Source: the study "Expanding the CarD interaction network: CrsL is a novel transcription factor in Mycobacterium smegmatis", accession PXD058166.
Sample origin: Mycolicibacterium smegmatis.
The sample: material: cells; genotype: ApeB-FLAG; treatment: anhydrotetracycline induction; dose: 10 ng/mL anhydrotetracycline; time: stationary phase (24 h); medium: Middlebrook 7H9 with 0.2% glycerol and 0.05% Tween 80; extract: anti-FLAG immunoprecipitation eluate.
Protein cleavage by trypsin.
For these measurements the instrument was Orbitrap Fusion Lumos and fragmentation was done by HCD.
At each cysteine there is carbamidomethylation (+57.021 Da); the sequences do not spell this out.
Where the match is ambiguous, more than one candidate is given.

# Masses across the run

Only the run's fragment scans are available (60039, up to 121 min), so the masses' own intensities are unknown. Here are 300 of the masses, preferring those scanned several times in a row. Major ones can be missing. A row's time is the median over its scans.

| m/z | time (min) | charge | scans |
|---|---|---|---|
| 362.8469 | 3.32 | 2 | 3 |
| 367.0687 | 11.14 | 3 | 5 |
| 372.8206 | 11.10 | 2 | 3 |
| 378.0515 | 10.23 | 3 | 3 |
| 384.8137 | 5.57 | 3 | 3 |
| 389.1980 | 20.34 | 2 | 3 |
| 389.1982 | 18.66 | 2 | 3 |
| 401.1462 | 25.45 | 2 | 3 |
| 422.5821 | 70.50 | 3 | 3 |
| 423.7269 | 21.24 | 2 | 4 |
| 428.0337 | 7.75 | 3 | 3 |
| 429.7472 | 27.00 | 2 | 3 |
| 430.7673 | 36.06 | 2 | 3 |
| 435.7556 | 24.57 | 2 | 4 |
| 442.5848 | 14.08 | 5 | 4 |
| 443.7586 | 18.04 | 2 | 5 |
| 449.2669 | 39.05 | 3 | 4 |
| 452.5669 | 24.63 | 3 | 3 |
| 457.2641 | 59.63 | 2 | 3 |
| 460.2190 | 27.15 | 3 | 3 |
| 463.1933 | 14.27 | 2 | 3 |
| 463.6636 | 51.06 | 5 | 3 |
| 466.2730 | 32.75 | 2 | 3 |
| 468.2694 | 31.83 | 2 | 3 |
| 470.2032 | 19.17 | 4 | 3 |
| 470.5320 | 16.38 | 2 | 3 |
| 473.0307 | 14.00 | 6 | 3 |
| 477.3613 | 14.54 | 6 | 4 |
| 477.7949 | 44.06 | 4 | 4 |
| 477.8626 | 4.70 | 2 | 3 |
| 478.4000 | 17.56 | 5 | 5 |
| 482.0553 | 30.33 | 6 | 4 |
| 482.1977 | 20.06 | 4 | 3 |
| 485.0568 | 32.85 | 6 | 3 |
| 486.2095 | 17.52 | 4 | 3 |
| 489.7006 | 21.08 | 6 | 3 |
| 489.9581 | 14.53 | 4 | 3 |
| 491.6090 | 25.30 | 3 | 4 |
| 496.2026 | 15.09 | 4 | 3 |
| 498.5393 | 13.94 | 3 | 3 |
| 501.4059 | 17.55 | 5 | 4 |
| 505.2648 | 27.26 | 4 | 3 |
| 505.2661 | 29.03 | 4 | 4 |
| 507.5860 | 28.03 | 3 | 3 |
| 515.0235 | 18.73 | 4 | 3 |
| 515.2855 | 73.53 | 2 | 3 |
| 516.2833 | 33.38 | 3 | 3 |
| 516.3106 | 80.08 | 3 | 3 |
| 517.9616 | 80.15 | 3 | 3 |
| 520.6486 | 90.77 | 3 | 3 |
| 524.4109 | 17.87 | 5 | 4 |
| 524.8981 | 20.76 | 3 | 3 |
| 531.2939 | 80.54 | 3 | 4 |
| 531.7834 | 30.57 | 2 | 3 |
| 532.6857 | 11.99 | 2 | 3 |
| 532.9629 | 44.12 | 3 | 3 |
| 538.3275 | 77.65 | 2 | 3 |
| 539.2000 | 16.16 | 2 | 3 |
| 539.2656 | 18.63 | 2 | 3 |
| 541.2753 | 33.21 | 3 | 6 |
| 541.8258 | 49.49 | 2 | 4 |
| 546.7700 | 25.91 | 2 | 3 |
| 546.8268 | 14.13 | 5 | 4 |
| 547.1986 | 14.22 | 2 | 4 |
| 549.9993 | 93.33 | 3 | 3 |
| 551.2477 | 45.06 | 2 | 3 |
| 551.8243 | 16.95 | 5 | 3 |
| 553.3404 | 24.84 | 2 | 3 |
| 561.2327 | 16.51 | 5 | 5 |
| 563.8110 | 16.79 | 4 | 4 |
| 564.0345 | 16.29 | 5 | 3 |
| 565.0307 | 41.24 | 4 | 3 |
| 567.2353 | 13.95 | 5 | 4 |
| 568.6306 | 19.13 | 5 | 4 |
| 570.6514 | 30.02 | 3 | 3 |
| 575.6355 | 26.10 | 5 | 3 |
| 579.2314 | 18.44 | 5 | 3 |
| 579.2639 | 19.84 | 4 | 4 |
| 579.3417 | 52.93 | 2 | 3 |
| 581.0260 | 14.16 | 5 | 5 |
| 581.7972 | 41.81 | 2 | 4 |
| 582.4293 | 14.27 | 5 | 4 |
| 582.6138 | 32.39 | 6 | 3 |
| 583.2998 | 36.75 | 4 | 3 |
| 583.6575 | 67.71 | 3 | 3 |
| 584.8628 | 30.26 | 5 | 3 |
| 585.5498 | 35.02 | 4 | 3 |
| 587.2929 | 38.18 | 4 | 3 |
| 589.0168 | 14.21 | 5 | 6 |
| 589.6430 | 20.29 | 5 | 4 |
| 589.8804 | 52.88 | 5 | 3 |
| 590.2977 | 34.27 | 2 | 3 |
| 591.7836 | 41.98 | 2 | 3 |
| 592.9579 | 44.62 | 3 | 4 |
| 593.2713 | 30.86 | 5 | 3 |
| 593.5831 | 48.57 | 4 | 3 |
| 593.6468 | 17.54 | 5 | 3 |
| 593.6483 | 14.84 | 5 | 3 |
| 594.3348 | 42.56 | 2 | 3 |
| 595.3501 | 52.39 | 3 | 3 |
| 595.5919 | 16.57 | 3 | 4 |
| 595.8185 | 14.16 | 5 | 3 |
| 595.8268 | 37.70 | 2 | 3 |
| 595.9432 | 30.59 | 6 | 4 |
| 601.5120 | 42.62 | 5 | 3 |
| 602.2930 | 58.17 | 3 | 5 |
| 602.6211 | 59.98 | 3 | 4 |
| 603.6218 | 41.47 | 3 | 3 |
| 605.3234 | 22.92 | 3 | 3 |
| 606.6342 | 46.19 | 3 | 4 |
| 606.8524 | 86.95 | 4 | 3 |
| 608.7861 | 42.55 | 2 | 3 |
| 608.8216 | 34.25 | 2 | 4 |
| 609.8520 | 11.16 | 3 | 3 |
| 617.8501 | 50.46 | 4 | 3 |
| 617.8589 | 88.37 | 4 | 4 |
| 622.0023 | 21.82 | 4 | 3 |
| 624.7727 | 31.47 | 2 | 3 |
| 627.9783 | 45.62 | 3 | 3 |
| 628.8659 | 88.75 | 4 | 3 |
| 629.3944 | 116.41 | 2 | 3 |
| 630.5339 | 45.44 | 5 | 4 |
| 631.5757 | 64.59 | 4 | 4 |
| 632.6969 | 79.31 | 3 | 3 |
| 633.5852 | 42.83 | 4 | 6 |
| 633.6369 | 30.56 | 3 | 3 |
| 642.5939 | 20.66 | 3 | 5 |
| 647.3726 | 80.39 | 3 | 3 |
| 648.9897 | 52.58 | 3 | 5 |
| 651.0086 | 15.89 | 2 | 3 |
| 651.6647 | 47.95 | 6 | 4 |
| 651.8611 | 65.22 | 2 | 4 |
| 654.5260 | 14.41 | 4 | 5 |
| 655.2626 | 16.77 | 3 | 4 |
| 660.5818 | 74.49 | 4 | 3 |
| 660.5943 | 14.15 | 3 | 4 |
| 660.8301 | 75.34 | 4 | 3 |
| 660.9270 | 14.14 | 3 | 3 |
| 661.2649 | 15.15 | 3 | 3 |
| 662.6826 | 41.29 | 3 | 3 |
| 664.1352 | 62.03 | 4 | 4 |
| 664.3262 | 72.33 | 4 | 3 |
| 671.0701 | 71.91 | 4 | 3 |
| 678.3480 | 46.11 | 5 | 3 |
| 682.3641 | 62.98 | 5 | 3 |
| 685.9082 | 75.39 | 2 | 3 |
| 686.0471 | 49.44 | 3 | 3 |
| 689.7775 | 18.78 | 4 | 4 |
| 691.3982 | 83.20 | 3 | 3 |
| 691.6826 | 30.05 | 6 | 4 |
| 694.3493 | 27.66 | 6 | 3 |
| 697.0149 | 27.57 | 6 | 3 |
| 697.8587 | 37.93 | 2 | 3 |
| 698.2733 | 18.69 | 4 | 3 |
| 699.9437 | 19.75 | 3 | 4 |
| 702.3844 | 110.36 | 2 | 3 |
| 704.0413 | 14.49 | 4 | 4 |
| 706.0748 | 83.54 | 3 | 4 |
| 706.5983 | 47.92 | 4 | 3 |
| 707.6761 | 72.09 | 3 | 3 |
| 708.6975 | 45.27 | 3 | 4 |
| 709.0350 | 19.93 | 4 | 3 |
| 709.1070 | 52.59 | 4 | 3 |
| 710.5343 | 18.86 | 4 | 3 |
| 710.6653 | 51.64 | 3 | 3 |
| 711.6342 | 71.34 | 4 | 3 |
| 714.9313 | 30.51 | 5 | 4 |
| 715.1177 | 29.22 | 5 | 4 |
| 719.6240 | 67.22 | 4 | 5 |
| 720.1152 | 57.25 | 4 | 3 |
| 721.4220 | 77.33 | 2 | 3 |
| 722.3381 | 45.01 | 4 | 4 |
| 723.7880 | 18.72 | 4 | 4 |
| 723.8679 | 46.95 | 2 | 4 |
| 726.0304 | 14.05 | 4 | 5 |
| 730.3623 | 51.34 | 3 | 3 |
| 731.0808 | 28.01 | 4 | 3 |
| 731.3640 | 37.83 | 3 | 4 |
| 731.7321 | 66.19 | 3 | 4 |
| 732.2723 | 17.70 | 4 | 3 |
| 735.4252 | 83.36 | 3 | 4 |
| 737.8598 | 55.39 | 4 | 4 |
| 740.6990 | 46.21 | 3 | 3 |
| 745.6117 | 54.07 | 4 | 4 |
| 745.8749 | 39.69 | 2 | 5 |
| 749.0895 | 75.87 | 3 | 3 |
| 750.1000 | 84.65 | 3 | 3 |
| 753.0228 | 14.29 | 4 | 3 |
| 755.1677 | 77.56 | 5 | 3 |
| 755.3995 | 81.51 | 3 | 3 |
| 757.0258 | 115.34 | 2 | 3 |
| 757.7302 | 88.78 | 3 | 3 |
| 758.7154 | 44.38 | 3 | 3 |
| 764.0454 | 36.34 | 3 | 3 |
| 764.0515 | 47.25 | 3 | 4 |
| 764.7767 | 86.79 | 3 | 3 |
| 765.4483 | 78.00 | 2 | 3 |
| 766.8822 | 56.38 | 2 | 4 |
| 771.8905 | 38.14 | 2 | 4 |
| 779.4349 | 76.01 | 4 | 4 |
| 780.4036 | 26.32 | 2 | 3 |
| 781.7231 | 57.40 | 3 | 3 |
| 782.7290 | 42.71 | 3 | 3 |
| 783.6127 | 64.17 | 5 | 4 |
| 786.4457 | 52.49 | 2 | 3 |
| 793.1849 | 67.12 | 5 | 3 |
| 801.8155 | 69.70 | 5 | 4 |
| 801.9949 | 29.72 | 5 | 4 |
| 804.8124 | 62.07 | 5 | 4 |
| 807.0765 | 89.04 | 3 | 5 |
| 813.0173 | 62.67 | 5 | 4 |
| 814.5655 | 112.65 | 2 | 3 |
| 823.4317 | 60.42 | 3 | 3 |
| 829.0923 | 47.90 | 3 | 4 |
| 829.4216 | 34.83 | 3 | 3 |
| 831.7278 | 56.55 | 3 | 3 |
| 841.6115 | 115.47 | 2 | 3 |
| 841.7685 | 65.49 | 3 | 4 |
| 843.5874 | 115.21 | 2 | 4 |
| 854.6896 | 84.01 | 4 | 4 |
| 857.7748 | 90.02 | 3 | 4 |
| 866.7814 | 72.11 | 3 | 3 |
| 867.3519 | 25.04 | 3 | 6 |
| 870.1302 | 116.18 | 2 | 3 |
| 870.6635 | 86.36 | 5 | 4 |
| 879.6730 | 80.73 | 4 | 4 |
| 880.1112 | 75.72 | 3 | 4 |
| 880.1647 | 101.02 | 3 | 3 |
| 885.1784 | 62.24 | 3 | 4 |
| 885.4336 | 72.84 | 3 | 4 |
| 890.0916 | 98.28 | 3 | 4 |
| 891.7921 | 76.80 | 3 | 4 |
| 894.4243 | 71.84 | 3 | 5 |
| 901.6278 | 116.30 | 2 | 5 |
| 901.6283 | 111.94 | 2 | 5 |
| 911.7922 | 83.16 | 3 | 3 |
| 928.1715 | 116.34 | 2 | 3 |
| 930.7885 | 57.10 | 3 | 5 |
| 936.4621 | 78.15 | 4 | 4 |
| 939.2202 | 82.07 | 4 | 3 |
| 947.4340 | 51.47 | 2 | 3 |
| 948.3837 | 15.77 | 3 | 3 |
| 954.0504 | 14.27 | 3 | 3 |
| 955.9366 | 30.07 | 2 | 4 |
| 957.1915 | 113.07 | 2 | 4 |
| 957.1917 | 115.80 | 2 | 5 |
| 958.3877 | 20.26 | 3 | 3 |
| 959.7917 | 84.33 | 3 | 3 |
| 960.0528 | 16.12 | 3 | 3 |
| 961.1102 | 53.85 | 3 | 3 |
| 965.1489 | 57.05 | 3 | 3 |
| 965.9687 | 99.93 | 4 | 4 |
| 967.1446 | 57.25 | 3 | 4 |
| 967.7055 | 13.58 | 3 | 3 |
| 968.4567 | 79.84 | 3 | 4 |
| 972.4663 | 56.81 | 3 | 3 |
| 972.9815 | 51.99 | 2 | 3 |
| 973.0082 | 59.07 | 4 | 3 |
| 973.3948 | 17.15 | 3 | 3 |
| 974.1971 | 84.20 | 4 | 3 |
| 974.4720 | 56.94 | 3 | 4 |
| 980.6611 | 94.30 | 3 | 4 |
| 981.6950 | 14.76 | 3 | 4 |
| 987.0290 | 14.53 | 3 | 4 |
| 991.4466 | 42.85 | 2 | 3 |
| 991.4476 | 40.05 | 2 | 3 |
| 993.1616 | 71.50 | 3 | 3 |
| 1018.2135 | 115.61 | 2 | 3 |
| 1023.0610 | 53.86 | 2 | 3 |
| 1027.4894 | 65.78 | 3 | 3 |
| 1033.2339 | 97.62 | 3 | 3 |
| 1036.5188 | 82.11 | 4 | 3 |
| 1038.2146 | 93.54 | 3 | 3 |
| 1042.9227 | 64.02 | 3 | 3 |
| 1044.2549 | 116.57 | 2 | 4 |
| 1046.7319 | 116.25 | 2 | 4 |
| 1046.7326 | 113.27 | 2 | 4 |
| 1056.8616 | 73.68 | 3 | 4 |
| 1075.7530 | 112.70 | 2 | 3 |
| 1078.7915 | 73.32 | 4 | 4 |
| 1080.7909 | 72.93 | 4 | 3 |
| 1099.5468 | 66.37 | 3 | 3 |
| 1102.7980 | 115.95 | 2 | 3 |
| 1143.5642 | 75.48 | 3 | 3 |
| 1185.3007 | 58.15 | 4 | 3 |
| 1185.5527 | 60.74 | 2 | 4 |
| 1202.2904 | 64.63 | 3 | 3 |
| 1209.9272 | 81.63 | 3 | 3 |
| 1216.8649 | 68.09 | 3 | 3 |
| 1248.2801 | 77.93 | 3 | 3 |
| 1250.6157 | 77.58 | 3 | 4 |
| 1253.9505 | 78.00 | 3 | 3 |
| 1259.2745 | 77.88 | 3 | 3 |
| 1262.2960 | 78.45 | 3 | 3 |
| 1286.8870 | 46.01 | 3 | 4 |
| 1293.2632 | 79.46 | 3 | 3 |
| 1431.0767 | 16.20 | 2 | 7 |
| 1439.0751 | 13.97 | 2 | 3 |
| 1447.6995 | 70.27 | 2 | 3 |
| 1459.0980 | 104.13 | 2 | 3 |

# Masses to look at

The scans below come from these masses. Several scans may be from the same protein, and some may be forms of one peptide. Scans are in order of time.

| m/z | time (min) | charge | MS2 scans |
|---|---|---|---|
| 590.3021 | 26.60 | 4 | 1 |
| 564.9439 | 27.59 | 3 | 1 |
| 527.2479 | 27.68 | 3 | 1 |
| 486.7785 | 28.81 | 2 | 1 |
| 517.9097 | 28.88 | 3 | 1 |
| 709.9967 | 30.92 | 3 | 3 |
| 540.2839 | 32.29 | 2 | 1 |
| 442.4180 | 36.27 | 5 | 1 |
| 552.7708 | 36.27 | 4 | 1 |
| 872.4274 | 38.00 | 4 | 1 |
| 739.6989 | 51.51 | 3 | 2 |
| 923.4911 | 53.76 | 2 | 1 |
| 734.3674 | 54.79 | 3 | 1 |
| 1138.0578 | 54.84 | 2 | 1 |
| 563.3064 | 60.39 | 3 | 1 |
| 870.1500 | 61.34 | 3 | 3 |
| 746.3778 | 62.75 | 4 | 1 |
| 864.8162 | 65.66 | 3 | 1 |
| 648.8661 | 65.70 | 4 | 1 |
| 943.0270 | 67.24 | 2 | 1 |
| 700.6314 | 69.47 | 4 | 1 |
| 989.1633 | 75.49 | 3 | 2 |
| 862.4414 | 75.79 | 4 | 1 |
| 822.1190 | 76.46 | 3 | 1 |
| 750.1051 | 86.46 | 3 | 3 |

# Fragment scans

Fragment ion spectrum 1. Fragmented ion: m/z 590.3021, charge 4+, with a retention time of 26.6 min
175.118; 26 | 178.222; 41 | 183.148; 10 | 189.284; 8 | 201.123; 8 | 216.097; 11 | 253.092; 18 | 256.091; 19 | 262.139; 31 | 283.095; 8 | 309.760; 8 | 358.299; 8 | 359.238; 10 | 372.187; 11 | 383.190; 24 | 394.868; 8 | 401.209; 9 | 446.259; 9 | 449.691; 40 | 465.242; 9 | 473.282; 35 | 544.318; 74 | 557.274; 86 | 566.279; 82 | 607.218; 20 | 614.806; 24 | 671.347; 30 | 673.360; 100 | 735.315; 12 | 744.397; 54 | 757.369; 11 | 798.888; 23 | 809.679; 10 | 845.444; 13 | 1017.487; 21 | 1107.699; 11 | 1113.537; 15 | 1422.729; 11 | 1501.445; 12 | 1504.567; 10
Interpretation: IDHVNAHATATPIGDTAEANALR
Match probability: 99%
Source protein: 3-oxoacyl-(Acyl-carrier-protein) synthase 1 KasA (kasA, I7FPP0)
Marked peaks: y1 at 175.118 | y3 at 359.238 | y4 at 473.282 | y5 at 544.318 | y6 at 673.360 | y7 at 744.397 | y8 at 845.444 | y10 at 1017.487 | b4 at 465.242 | b11++ at 566.279 | b12++ at 614.806 | b13++ at 671.347 | b15++ at 757.369 | b11-H2O at 1113.537 | b11-H2O++ at 557.274 | b16-H2O++ at 798.888 | a2 at 201.123 | internal-DH at 253.092 | internal-PIGD at 383.190

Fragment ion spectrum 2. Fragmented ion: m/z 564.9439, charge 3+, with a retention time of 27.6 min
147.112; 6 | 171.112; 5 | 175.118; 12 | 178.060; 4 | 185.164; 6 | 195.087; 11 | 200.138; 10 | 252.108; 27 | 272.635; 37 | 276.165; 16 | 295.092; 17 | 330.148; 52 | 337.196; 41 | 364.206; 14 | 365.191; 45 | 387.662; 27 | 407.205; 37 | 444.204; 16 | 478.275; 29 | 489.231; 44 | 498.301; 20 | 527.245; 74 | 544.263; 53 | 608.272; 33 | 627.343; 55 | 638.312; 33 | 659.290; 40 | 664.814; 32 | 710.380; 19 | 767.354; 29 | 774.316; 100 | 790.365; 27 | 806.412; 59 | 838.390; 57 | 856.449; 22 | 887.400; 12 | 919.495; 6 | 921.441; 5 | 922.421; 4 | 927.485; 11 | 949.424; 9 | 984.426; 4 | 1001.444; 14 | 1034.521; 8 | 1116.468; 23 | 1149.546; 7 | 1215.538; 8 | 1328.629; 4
Interpretation: IGGHLVDNIDDHMTR
Match probability: 99%
Source protein: 3-oxoacyl-(Acyl-carrier-protein) synthase 1 KasA (kasA, I7FPP0)
Marked peaks: y1 at 175.118 | y2 at 276.165 | y3 at 407.205 | y4 at 544.263 | y4++ at 272.635 | y5 at 659.290 | y5++ at 330.148 | y6 at 774.316 | y6++ at 387.662 | y7 at 887.400 | y7++ at 444.204 | y8 at 1001.444 | y9 at 1116.468 | y10 at 1215.538 | y10++ at 608.272 | y11 at 1328.629 | y11++ at 664.814 | y12+++ at 489.231 | y14++ at 790.365 | y14+++ at 527.245 | b2 at 171.112 | b4 at 365.191 | b5 at 478.275 | b8 at 806.412 | b9 at 919.495 | b10 at 1034.521 | b11 at 1149.546 | a3 at 200.138 | a4 at 337.196 | internal-GH at 195.087 | internal-GGH at 252.108

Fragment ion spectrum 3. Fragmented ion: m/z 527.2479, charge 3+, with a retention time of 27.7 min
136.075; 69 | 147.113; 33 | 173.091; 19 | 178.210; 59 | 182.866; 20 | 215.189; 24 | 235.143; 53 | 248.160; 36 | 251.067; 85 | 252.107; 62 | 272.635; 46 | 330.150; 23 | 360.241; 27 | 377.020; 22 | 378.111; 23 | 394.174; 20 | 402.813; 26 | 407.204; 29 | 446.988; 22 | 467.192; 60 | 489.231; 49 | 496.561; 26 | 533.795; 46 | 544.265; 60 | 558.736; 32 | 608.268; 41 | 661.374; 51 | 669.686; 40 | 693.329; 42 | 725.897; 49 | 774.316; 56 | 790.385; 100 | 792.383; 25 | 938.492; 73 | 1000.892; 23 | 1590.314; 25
Relative to scan 2, this peptide measures about 113.09 Da lighter. Recurring here: that scan's y3, y4, y4++, y5++, y6, y10++ and y12+++. Shifted by that mass: scan 2's b4 to 252.107 (b3 here), b8 to 693.329 (b7 here).
Interpretation: GGHLVDNIDDHMTR
Match probability: 99%
Source protein: 3-oxoacyl-(Acyl-carrier-protein) synthase 1 KasA (kasA, I7FPP0)
Marked peaks: y3 at 407.204 | y4 at 544.265 | y4++ at 272.635 | y5++ at 330.150 | y6 at 774.316 | y9++ at 558.736 | y10++ at 608.268 | y12+++ at 489.231 | b3 at 252.107 | b7 at 693.329

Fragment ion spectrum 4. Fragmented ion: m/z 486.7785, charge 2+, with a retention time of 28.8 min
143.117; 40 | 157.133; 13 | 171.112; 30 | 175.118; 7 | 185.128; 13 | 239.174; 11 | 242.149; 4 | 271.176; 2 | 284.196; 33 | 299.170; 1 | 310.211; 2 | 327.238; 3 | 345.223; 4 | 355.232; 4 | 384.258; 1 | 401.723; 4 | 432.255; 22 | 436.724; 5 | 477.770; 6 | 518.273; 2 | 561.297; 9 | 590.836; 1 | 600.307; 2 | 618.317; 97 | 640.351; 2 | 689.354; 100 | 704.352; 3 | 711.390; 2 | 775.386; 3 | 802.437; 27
Interpretation: GLLAGESGIR
Match probability: 99%
Source protein: 3-oxoacyl-(Acyl-carrier-protein) synthase 1 KasA (kasA, I7FPP0)
Marked peaks: y1 at 175.118 | y3 at 345.223 | y4 at 432.255 | y5 at 561.297 | y6 at 618.317 | y7 at 689.354 | y8 at 802.437 | y8++ at 401.723 | b2 at 171.112 | b3 at 284.196 | b4 at 355.232 | y2-NH3 at 271.176 | y6-H2O at 600.307 | a2 at 143.117 | a4 at 327.238 | p-H2O++ at 477.770 | internal-LA-CO at 157.133 | internal-LA at 185.128 | internal-LAG at 242.149

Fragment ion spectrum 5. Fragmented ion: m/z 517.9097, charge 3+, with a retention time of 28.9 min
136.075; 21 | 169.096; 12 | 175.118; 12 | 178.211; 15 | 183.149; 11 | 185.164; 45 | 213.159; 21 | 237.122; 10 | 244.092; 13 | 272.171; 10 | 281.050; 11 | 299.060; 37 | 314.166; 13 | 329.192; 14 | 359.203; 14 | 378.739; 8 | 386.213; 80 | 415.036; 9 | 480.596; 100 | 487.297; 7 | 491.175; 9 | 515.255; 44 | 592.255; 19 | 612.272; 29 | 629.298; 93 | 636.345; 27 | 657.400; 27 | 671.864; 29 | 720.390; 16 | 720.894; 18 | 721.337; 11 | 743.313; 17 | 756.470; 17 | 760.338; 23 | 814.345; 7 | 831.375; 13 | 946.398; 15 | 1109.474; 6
Interpretation: IVETYDAMNEGGPR
Match probability: 99%
Source protein: 3-oxoacyl-(Acyl-carrier-protein) synthase 1 KasA (kasA, I7FPP0)
Marked peaks: y1 at 175.118 | y2 at 272.171 | y3 at 329.192 | y4 at 386.213 | y5 at 515.255 | y6 at 629.298 | y7 at 760.338 | y8 at 831.375 | y9 at 946.398 | y10 at 1109.474 | b2 at 213.159 | b6 at 721.337 | y6-NH3 at 612.272 | y7-NH3 at 743.313 | y8-NH3 at 814.345 | a2 at 185.164 | internal-NE at 244.092 | Y immonium at 136.075
Probable second peptide in the scan: IPAACNGLVGLKPSR, 3+, precursor 518.29. Ions: y3 at 359.203 | y4 at 487.297 | y6 at 657.400 | y7 at 756.470

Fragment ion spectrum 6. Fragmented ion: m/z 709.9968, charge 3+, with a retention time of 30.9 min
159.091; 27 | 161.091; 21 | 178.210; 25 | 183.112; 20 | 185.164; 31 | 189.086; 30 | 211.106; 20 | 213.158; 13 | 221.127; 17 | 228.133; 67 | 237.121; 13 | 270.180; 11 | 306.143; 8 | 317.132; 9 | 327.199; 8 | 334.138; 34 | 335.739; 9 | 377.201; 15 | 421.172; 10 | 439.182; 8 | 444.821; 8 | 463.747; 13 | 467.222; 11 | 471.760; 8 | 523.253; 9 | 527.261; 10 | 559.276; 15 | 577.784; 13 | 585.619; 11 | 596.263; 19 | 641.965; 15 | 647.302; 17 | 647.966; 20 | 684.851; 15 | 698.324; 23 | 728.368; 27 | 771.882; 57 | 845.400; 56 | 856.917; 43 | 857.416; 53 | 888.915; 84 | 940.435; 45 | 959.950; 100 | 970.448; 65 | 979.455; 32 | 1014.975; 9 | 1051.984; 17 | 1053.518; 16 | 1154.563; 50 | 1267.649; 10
Interpretation: STYSM[Oxidation]SSTLTLTKDEYER
Match probability: 99%
Marked peaks: y3 at 467.222 | y4 at 596.263 | y7 at 940.435 | y8 at 1053.518 | y8++ at 527.261 | y9 at 1154.563 | y9++ at 577.784 | y10 at 1267.649 | y11++ at 684.851 | y12++ at 728.368 | y13++ at 771.882 | y14++ at 845.400 | y15++ at 888.915 | y16++ at 970.448 | y16+++ at 647.302 | b2 at 189.086 | b4 at 439.182 | y15-CH4SO++ at 856.917 | b3-H2O at 334.138 | b4-H2O at 421.172 | a2 at 161.091 | y15-CH4SO++ 13C at 857.416

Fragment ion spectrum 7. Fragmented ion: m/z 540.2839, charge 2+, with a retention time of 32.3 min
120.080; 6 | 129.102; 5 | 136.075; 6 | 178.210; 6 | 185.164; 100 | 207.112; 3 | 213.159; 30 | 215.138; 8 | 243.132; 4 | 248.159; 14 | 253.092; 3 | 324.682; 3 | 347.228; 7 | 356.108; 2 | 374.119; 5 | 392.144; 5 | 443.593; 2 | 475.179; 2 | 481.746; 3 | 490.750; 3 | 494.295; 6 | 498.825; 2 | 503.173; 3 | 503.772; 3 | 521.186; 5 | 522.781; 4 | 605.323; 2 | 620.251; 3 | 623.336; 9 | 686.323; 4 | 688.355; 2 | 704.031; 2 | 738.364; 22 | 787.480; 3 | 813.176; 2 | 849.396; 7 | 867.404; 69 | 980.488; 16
Interpretation: VLEDEFVTK
Match probability: 99%
Source protein: 3-oxoacyl-(Acyl-carrier-protein) synthase 1 KasA (kasA, I7FPP0)
Marked peaks: y2 at 248.159 | y3 at 347.228 | y4 at 494.295 | y5 at 623.336 | y6 at 738.364 | y7 at 867.404 | y8 at 980.488 | y8++ at 490.750 | b2 at 213.159 | y1-H2O at 129.102 | y5-H2O at 605.323 | y7-H2O at 849.396 | y8-H2O++ at 481.746 | a2 at 185.164 | internal-LE-CO at 215.138 | internal-LE at 243.132 | internal-EDE-H2O at 356.108 | internal-EDE at 374.119 | internal-DEF at 392.144 | internal-EDEF at 521.186 | F immonium at 120.080

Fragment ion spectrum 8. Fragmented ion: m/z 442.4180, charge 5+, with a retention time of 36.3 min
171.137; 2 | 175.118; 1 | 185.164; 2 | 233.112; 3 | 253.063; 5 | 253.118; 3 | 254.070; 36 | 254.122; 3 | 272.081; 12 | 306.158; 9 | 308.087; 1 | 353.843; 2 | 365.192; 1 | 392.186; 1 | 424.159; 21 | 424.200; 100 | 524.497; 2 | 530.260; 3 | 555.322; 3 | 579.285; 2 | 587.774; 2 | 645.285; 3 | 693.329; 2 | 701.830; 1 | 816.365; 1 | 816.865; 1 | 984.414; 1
Against scan 2, the neutral mass is about 515.24 Da heavier. Recurring here: that scan's b4 and y1. Moved by the same mass, divided by the ion's charge: scan 2's y4++ to 530.260 (y8++ here), y5++ to 587.774 (y9++ here), y6++ to 645.285 (y10++ here), y7++ to 701.830 (y11++ here).
Interpretation: IGGHLVDNIDDHMTRLDMR
Match probability: 90%
Source protein: 3-oxoacyl-(Acyl-carrier-protein) synthase 1 KasA (kasA, I7FPP0)
Marked peaks: y1 at 175.118 | y2 at 306.158 | y8++ at 530.260 | y8+++ at 353.843 | y9++ at 587.774 | y9+++ at 392.186 | y10++ at 645.285 | y11++ at 701.830 | y13++ at 816.365 | b4 at 365.192 | y13++ 13C at 816.865

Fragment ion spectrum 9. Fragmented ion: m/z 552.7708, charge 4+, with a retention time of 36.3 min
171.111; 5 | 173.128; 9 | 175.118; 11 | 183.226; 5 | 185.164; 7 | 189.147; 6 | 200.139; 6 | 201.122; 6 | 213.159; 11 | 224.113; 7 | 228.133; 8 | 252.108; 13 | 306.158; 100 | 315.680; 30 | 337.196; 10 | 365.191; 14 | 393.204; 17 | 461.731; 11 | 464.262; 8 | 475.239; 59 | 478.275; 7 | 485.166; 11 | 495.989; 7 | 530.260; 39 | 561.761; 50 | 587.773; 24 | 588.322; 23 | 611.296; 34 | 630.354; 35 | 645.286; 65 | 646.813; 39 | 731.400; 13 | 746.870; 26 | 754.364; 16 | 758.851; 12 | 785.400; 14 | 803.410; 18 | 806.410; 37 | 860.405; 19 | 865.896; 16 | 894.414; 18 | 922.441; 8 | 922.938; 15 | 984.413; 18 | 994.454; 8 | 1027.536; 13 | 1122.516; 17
The same neutral mass as scan 8, in a different charge state and at about the same time. Shared peaks include that scan's b4, y1, y2, y8++, y9++ and y10++.
Interpretation: IGGHLVDNIDDHMTRLDMR
Match probability: 99%
Source protein: 3-oxoacyl-(Acyl-carrier-protein) synthase 1 KasA (kasA, I7FPP0)
Marked peaks: y1 at 175.118 | y2 at 306.158 | y7++ at 461.731 | y8++ at 530.260 | y9++ at 587.773 | y10++ at 645.286 | y12++ at 758.851 | y14++ at 865.896 | y15++ at 922.441 | y16++++ at 495.989 | b2 at 171.111 | b3 at 228.133 | b4 at 365.191 | b5 at 478.275 | b8 at 806.410 | a3 at 200.139 | a4 at 337.196 | internal-GGH at 252.108 | y15++ 13C at 922.938

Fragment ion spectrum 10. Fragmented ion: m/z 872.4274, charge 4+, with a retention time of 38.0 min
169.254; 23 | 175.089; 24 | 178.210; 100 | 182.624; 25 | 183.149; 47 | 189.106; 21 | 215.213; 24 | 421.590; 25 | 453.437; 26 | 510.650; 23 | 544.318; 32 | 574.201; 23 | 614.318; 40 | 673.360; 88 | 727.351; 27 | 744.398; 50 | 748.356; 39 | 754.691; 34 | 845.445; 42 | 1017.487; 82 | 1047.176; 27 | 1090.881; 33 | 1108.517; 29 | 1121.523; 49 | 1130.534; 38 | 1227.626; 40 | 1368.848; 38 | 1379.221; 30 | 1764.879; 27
Compared with scan 1, this peptide measures about 1128.50 Da heavier. Shared peaks include scan 1's y5, y6, y7, y8 and y10. Shifted by that mass, divided by the ion's charge: scan 1's b11++ to 1130.534 (b22++ here).
Interpretation: AMETAGLDPKDIDHVNAHATATPIGDTAEANALR
Match probability: 60%
Not ruled out: another sequence or form (confidence 40%)
Source protein: 3-oxoacyl-(Acyl-carrier-protein) synthase 1 KasA (kasA, I7FPP0), if the peptide is right
Marked peaks: y5 at 544.318 | y6 at 673.360 | y7 at 744.398 | y8 at 845.445 | y10 at 1017.487 | y12 at 1227.626 | y12++ at 614.318 | b22++ at 1130.534 | b22-H2O++ at 1121.523 | a2 at 175.089

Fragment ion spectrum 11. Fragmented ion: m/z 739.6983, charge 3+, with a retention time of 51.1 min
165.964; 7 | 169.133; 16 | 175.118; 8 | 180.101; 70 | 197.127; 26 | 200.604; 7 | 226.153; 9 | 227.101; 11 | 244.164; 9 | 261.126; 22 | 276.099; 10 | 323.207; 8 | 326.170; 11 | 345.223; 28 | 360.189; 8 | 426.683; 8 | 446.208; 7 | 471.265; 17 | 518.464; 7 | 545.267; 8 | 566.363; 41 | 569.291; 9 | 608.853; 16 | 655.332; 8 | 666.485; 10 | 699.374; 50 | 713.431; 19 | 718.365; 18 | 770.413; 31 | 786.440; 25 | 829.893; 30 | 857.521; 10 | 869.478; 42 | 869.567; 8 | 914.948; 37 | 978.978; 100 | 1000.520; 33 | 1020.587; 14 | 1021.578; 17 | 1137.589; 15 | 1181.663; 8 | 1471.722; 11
Interpretation: LM[Oxidation]GAGITSDAFHMVAPAADGLR
Match probability: 99%
Source protein: 3-oxoacyl-(Acyl-carrier-protein) synthase 1 KasA (kasA, I7FPP0)
Marked peaks: y1 at 175.118 | y3 at 345.223 | y7 at 699.374 | y8 at 770.413 | y9 at 869.478 | y10 at 1000.520 | y11++ at 569.291 | y16++ at 829.893 | y18++ at 914.948 | y20++ at 978.978 | b2 at 261.126 | b5 at 446.208 | b2-CH4SO at 197.127 | p-CH4SO+++ at 718.365 | internal-M[Oxidation]GA at 276.099

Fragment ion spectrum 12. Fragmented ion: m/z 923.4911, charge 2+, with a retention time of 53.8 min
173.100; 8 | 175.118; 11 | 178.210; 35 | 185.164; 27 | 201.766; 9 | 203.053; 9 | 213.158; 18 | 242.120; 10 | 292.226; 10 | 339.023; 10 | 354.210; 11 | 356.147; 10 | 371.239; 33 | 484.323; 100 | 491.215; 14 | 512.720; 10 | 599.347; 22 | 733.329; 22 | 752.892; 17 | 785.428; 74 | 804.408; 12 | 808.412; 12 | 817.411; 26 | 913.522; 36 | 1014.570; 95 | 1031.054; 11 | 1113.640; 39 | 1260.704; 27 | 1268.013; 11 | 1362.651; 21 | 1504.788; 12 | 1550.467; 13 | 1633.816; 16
Relative to scan 7, the neutral mass is about 766.41 Da heavier. Recurring here: that scan's b2. Shifted by that mass: that scan's y2 to 1014.570 (y8 here), y3 to 1113.640 (y9 here), y4 to 1260.704 (y10 here), y7 to 1633.816 (y13 here).
Interpretation: VLEDEFVTKWDLPVR
Match probability: 99%
Source protein: 3-oxoacyl-(Acyl-carrier-protein) synthase 1 KasA (kasA, I7FPP0)
Marked peaks: y1 at 175.118 | y3 at 371.239 | y4 at 484.323 | y5 at 599.347 | y6 at 785.428 | y7 at 913.522 | y8 at 1014.570 | y9 at 1113.640 | y10 at 1260.704 | y12++ at 752.892 | y13 at 1633.816 | y13++ at 817.411 | b2 at 213.158 | b11 at 1362.651 | y3-NH3 at 354.210 | y13-H2O++ at 808.412 | a2 at 185.164 | internal-DEFV at 491.215

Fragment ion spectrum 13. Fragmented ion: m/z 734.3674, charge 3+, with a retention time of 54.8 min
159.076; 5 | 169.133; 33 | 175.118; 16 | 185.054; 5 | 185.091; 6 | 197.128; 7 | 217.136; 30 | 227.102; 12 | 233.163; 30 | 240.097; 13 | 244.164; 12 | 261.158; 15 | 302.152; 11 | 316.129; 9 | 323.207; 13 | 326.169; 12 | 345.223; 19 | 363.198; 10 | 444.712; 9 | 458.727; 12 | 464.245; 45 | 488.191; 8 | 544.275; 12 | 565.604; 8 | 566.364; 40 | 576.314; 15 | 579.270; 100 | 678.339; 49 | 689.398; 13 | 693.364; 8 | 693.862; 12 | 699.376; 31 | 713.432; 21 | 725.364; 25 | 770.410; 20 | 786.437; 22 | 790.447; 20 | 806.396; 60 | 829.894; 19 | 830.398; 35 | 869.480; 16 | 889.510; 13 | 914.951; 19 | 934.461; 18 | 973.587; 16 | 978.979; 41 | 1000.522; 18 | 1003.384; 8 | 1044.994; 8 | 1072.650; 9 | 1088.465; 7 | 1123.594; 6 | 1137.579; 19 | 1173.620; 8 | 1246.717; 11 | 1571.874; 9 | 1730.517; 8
Relative to scan 11, this peptide measures about 15.99 Da lighter. Shared peaks include scan 11's y3, y7, y8, y9, y10, y16++, y18++ and y20++.
Interpretation: LMGAGITSDAFHMVAPAADGLR
Match probability: 99%
Source protein: 3-oxoacyl-(Acyl-carrier-protein) synthase 1 KasA (kasA, I7FPP0)
Marked peaks: y1 at 175.118 | y3 at 345.223 | y7 at 699.376 | y8 at 770.410 | y9 at 869.480 | y10 at 1000.522 | y11 at 1137.579 | y13++ at 678.339 | y16++ at 829.894 | y18++ at 914.951 | y20++ at 978.979 | b3 at 302.152 | a2 at 217.136 | y16++ 13C at 830.398
Probable second peptide in the scan: FLEQQNQVLQTKWELLQQVDTSTR, 4+, precursor 733.88. Ions: b2 at 261.158 | y3 at 363.198 | y4 at 464.245 | y5 at 579.270 | y7 at 806.396 | y8 at 934.461

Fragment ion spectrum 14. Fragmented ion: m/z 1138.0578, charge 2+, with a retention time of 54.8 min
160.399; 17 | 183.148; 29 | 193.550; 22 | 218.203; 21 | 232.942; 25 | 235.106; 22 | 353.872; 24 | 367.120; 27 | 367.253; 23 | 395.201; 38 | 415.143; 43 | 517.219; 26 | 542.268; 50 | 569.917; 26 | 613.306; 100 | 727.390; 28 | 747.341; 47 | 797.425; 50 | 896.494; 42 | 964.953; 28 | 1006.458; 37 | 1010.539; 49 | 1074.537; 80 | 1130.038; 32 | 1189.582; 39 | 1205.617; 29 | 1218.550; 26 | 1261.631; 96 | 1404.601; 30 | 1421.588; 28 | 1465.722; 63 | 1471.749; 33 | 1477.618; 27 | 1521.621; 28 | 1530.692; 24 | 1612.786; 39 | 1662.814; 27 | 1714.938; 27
Interpretation: YAINNSFGFGGHNVALAFGRY
Match probability: 99%
Source protein: 3-oxoacyl-(Acyl-carrier-protein) synthase 1 KasA (kasA, I7FPP0)
Marked peaks: y3 at 395.201 | y4 at 542.268 | y5 at 613.306 | y7 at 797.425 | y8 at 896.494 | y9 at 1010.539 | y12 at 1261.631 | y14 at 1465.722 | y15 at 1612.786 | b2 at 235.106

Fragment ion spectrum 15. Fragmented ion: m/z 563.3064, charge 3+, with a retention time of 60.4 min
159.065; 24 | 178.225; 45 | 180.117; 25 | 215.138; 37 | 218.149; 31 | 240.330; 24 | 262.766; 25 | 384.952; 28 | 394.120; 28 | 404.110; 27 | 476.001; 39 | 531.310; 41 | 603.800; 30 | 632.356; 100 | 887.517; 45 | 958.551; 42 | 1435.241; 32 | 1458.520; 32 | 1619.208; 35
Interpretation: VAGAGCTLAAAITAELAK
Match probability: 90%
Source protein: pyridoxal kinase (MSMEG_0464, A0QPP0)
Marked peaks: y2 at 218.149 | y5 at 531.310 | y6 at 632.356 | y9 at 887.517 | y10 at 958.551

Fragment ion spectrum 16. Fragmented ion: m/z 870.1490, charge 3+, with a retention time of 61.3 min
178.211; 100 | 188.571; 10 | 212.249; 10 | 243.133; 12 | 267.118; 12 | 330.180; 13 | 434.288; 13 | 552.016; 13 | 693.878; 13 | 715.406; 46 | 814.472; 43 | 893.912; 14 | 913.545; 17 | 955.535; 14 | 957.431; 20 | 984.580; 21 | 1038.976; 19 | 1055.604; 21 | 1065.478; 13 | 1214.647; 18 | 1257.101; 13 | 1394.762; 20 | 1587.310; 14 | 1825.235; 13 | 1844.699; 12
Interpretation: KVSPLAVQM[Oxidation]IMPNGAAAVVGLELGAR
Match probability: 35%
Not ruled out: KVSPLAVQMIM[Oxidation]PNGAAAVVGLELGAR (confidence 20%); another sequence or form (confidence 45%)
Source protein: 3-oxoacyl-(Acyl-carrier-protein) synthase 1 KasA (kasA, I7FPP0), if the peptide is right
Marked peaks for the leading candidate: y7 at 715.406 | y8 at 814.472 | y9 at 913.545 | y10 at 984.580 | y11 at 1055.604 | y15 at 1394.762 | b11 at 1214.647

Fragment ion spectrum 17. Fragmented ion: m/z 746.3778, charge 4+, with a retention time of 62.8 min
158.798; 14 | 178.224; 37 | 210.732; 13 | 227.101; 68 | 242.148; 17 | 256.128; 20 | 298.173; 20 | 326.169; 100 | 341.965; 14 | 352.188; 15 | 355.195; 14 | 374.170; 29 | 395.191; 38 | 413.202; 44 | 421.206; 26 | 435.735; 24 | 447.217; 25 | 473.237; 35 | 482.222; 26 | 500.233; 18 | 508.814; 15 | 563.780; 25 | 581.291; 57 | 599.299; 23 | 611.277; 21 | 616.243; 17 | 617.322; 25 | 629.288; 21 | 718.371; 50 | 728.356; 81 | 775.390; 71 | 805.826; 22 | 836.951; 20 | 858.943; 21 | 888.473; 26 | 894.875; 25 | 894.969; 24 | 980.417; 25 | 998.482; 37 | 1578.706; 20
Interpretation: QLWENAGAPEVDPDRFAVVIGTGLGGGEK
Match probability: 90%
Source protein: 3-oxoacyl-(Acyl-carrier-protein) synthase 1 KasA (kasA, I7FPP0)
Marked peaks: y5 at 447.217 | y7 at 617.322 | y8 at 718.371 | y9 at 775.390 | y10 at 888.473 | y17++ at 836.951 | b2 at 242.148 | b18++ at 998.482 | y10-H2O++ at 435.735 | internal-PEV at 326.169

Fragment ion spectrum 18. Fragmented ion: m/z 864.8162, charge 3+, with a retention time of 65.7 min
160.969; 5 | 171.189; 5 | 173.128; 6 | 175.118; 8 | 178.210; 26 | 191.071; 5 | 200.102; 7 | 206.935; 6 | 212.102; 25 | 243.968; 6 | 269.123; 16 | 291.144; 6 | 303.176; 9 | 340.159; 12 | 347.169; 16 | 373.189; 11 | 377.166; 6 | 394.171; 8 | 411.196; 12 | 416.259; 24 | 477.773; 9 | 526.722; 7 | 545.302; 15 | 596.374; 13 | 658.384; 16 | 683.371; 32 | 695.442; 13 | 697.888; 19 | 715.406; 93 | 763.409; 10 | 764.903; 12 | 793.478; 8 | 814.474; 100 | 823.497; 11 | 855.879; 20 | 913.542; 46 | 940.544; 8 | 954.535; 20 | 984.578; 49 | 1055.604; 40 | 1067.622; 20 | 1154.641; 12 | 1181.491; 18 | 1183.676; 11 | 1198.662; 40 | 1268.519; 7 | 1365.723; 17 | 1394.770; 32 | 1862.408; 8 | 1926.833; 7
Interpretation: KVSPLAVQMIMPNGAAAVVGLELGAR
Match probability: 99%
Source protein: 3-oxoacyl-(Acyl-carrier-protein) synthase 1 KasA (kasA, I7FPP0)
Marked peaks: y1 at 175.118 | y3 at 303.176 | y4 at 416.259 | y5 at 545.302 | y6 at 658.384 | y7 at 715.406 | y8 at 814.474 | y9 at 913.542 | y10 at 984.578 | y13 at 1183.676 | y15 at 1394.770 | y15++ at 697.888 | y16++ at 763.409 | b6 at 596.374 | b7 at 695.442 | b8 at 823.497 | b9 at 954.535 | b9++ at 477.773 | b10 at 1067.622 | b11 at 1198.662 | internal-GAA at 200.102 | internal-PN at 212.102 | internal-PNG at 269.123 | internal-PNGA at 340.159 | internal-QMI at 373.189 | internal-PNGAA at 411.196

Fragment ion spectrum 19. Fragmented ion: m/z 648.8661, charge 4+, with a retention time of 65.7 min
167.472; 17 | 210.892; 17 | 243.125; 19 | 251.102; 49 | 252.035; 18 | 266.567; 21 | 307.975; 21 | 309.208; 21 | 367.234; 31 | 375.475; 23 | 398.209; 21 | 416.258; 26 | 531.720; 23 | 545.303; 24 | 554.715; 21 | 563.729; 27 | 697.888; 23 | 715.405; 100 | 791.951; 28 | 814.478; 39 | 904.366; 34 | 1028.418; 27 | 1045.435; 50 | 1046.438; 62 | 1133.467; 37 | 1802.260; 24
The same neutral mass as scan 18, in a different charge state and at about the same time. Shared peaks include that scan's y4, y5, y7, y8 and y15++.
Interpretation: KVSPLAVQMIMPNGAAAVVGLELGAR
Match probability: 60%
Not ruled out: another sequence or form (confidence 40%)
Source protein: 3-oxoacyl-(Acyl-carrier-protein) synthase 1 KasA (kasA, I7FPP0), if the peptide is right
Marked peaks: y4 at 416.258 | y5 at 545.303 | y7 at 715.405 | y8 at 814.478 | y15++ at 697.888

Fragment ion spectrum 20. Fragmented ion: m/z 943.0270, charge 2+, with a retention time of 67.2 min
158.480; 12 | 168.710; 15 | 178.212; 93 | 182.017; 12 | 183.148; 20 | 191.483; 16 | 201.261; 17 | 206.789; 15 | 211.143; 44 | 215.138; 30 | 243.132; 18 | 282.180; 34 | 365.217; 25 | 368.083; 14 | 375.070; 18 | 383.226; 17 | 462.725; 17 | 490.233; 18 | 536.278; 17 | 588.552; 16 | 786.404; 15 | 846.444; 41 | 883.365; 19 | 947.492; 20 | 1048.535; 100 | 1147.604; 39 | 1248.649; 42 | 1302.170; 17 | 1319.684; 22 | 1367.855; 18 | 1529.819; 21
Interpretation: EILPLATVTTPNLFEAR
Match probability: 99%
Source protein: pyridoxal kinase (MSMEG_0464, A0QPP0)
Marked peaks: y7 at 846.444 | y8 at 947.492 | y9 at 1048.535 | y10 at 1147.604 | y11 at 1248.649 | y12 at 1319.684 | y14 at 1529.819 | b2 at 243.132 | a2 at 215.138 | internal-LP-CO at 183.148 | internal-LP at 211.143 | internal-PLA at 282.180 | internal-PLAT at 383.226

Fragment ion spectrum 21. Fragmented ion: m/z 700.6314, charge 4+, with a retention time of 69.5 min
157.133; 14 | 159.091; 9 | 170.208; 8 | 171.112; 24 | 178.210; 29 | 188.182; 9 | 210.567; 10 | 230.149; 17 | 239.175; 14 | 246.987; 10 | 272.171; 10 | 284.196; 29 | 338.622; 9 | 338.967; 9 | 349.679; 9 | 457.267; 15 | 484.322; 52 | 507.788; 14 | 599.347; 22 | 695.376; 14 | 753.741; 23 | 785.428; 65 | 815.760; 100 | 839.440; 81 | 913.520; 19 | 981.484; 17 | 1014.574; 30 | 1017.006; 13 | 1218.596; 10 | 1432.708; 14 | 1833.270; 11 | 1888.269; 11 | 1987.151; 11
Against scan 12, the neutral mass is about 953.53 Da heavier. The peaks in common include that scan's y4, y5, y6, y7 and y8.
Interpretation: GLLAGESGIRVLEDEFVTKWDLPVR
Match probability: 90%
Source protein: 3-oxoacyl-(Acyl-carrier-protein) synthase 1 KasA (kasA, I7FPP0)
Marked peaks: y4 at 484.322 | y5 at 599.347 | y6 at 785.428 | y7 at 913.520 | y7++ at 457.267 | y8 at 1014.574 | y8++ at 507.788 | y11++ at 695.376 | y19+++ at 753.741 | y21+++ at 815.760 | y22+++ at 839.440 | b2 at 171.112 | b3 at 284.196 | internal-TK at 230.149 | W immonium at 159.091

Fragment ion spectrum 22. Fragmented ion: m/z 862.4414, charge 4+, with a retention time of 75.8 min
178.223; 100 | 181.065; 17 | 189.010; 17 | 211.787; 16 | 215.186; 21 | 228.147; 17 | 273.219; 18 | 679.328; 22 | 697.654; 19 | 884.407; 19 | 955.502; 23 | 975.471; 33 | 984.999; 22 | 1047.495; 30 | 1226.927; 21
Interpretation: [Acetyl]-TRPSTANGGYPNVVVTAVTATTSIAPDIESTWK
Match probability: 60%
Not ruled out: another sequence or form (confidence 40%)
Source protein: 3-oxoacyl-(Acyl-carrier-protein) synthase 1 KasA (kasA, I7FPP0), if the peptide is right
Marked peaks: y8 at 975.471 | b9 at 884.407 | b10 at 1047.495 | b13++ at 679.328 | b19-H2O++ at 955.502

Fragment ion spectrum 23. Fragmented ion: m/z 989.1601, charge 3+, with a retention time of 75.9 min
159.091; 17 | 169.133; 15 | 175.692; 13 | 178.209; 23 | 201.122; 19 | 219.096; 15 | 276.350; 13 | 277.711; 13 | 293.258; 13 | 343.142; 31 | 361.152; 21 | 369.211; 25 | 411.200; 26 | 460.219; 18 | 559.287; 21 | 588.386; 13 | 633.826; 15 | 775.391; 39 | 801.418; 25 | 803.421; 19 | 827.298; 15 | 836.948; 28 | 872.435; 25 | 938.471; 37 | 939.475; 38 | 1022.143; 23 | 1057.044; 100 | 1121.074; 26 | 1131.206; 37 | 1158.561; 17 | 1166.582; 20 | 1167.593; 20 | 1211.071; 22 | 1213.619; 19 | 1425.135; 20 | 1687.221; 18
Interpretation: [Gln->pyro-Glu]-QLWENAGAPEVDPDRFAVVIGTGLGGGEK
Match probability: 60%
Not ruled out: another sequence or form (confidence 40%)
Source protein: 3-oxoacyl-(Acyl-carrier-protein) synthase 1 KasA (kasA, I7FPP0), if the peptide is right
Marked peaks: y9 at 775.391 | y17++ at 836.948 | y21++ at 1057.044 | y23++ at 1121.074 | y25++ at 1213.619 | b3 at 411.200 | W immonium at 159.091

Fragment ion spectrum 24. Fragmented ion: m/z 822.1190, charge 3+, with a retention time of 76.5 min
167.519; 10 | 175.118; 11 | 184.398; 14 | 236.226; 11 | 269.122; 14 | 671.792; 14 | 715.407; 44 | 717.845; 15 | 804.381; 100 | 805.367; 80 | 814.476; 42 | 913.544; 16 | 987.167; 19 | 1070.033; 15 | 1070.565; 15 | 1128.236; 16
Relative to scan 18, this peptide measures about 128.09 Da lighter. Shared peaks include scan 18's y1, y7, y8 and y9. Shifted by that mass: that scan's b11 to 1070.565 (b10 here).
Interpretation: VSPLAVQMIMPNGAAAVVGLELGAR
Match probability: 60%
Not ruled out: another sequence or form (confidence 40%)
Source protein: 3-oxoacyl-(Acyl-carrier-protein) synthase 1 KasA (kasA, I7FPP0), if the peptide is right
Marked peaks: y1 at 175.118 | y7 at 715.407 | y8 at 814.476 | y9 at 913.544 | b10 at 1070.565 | internal-PNG at 269.122

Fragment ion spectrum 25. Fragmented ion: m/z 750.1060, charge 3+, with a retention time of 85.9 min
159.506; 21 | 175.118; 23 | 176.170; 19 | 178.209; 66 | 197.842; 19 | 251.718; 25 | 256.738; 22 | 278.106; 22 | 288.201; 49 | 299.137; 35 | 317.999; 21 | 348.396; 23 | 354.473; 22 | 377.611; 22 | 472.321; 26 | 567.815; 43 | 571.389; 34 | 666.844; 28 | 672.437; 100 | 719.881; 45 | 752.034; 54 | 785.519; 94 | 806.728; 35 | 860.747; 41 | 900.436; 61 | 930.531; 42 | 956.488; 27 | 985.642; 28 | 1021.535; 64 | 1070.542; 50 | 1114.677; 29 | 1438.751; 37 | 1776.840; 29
Interpretation: SALGHSIGAVGALESILTVLALR
Match probability: 90%
Source protein: 3-oxoacyl-(Acyl-carrier-protein) synthase 1 KasA (kasA, I7FPP0)
Marked peaks: y1 at 175.118 | y2 at 288.201 | y4 at 472.321 | y5 at 571.389 | y6 at 672.437 | y7 at 785.519 | y9 at 985.642 | y10 at 1114.677 | b12 at 1021.535 | b13++ at 567.815 | b15-H2O++ at 666.844

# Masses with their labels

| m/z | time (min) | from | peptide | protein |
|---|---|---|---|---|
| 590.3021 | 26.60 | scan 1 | IDHVNAHATATPIGDTAEANALR | kasA |
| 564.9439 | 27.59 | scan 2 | IGGHLVDNIDDHMTR | kasA |
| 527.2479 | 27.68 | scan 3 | GGHLVDNIDDHMTR | kasA |
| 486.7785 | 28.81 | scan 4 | GLLAGESGIR | kasA |
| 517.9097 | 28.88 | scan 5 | IVETYDAMNEGGPR | kasA |
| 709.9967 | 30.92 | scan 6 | STYSM[Oxidation]SSTLTLTKDEYER | - |
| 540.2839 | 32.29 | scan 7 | VLEDEFVTK | kasA |
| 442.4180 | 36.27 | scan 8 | IGGHLVDNIDDHMTRLDMR | kasA |
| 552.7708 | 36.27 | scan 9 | IGGHLVDNIDDHMTRLDMR | kasA |
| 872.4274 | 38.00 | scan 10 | AMETAGLDPKDIDHVNAHATATPIGDTAEANALR (uncertain) | kasA, if the peptide is right |
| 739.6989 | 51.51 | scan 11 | LM[Oxidation]GAGITSDAFHMVAPAADGLR | kasA |
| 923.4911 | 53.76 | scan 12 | VLEDEFVTKWDLPVR | kasA |
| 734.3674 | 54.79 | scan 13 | LMGAGITSDAFHMVAPAADGLR | kasA |
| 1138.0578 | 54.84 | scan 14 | YAINNSFGFGGHNVALAFGRY | kasA |
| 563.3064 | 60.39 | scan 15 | VAGAGCTLAAAITAELAK | pyridoxal kinase (A0QPP0) |
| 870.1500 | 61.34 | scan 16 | KVSPLAVQM[Oxidation]IMPNGAAAVVGLELGAR (only a guess) | kasA, if the peptide is right |
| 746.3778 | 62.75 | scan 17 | QLWENAGAPEVDPDRFAVVIGTGLGGGEK | kasA |
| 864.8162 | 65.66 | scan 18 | KVSPLAVQMIMPNGAAAVVGLELGAR | kasA |
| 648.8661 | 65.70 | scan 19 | KVSPLAVQMIMPNGAAAVVGLELGAR (uncertain) | kasA, if the peptide is right |
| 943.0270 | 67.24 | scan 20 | EILPLATVTTPNLFEAR | pyridoxal kinase (A0QPP0) |
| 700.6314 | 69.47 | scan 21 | GLLAGESGIRVLEDEFVTKWDLPVR | kasA |
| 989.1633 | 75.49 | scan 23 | [Gln->pyro-Glu]-QLWENAGAPEVDPDRFAVVIGTGLGGGEK (uncertain) | kasA, if the peptide is right |
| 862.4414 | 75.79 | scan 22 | [Acetyl]-TRPSTANGGYPNVVVTAVTATTSIAPDIESTWK (uncertain) | kasA, if the peptide is right |
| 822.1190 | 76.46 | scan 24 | VSPLAVQMIMPNGAAAVVGLELGAR (uncertain) | kasA, if the peptide is right |
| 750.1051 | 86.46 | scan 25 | SALGHSIGAVGALESILTVLALR | kasA |

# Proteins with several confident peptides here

- Scans 1, 2, 3, 4, 5, 7, 8, 9, 11, 12, 13, 14, 17, 18, 21 and 25: 14 peptides of 3-oxoacyl-(Acyl-carrier-protein) synthase 1 KasA (kasA, I7FPP0). These scans cover residues 35-78, 93-161, 265-286, 305-327, 341-363 and 396-416 of its 416 residues. Scans 10, 16, 19, 22, 23 and 24 may belong here too.
- Scans 15 and 20: 2 peptides of pyridoxal kinase (MSMEG_0464, A0QPP0). These scans cover residues 129-145 and 214-231 of its 268 residues.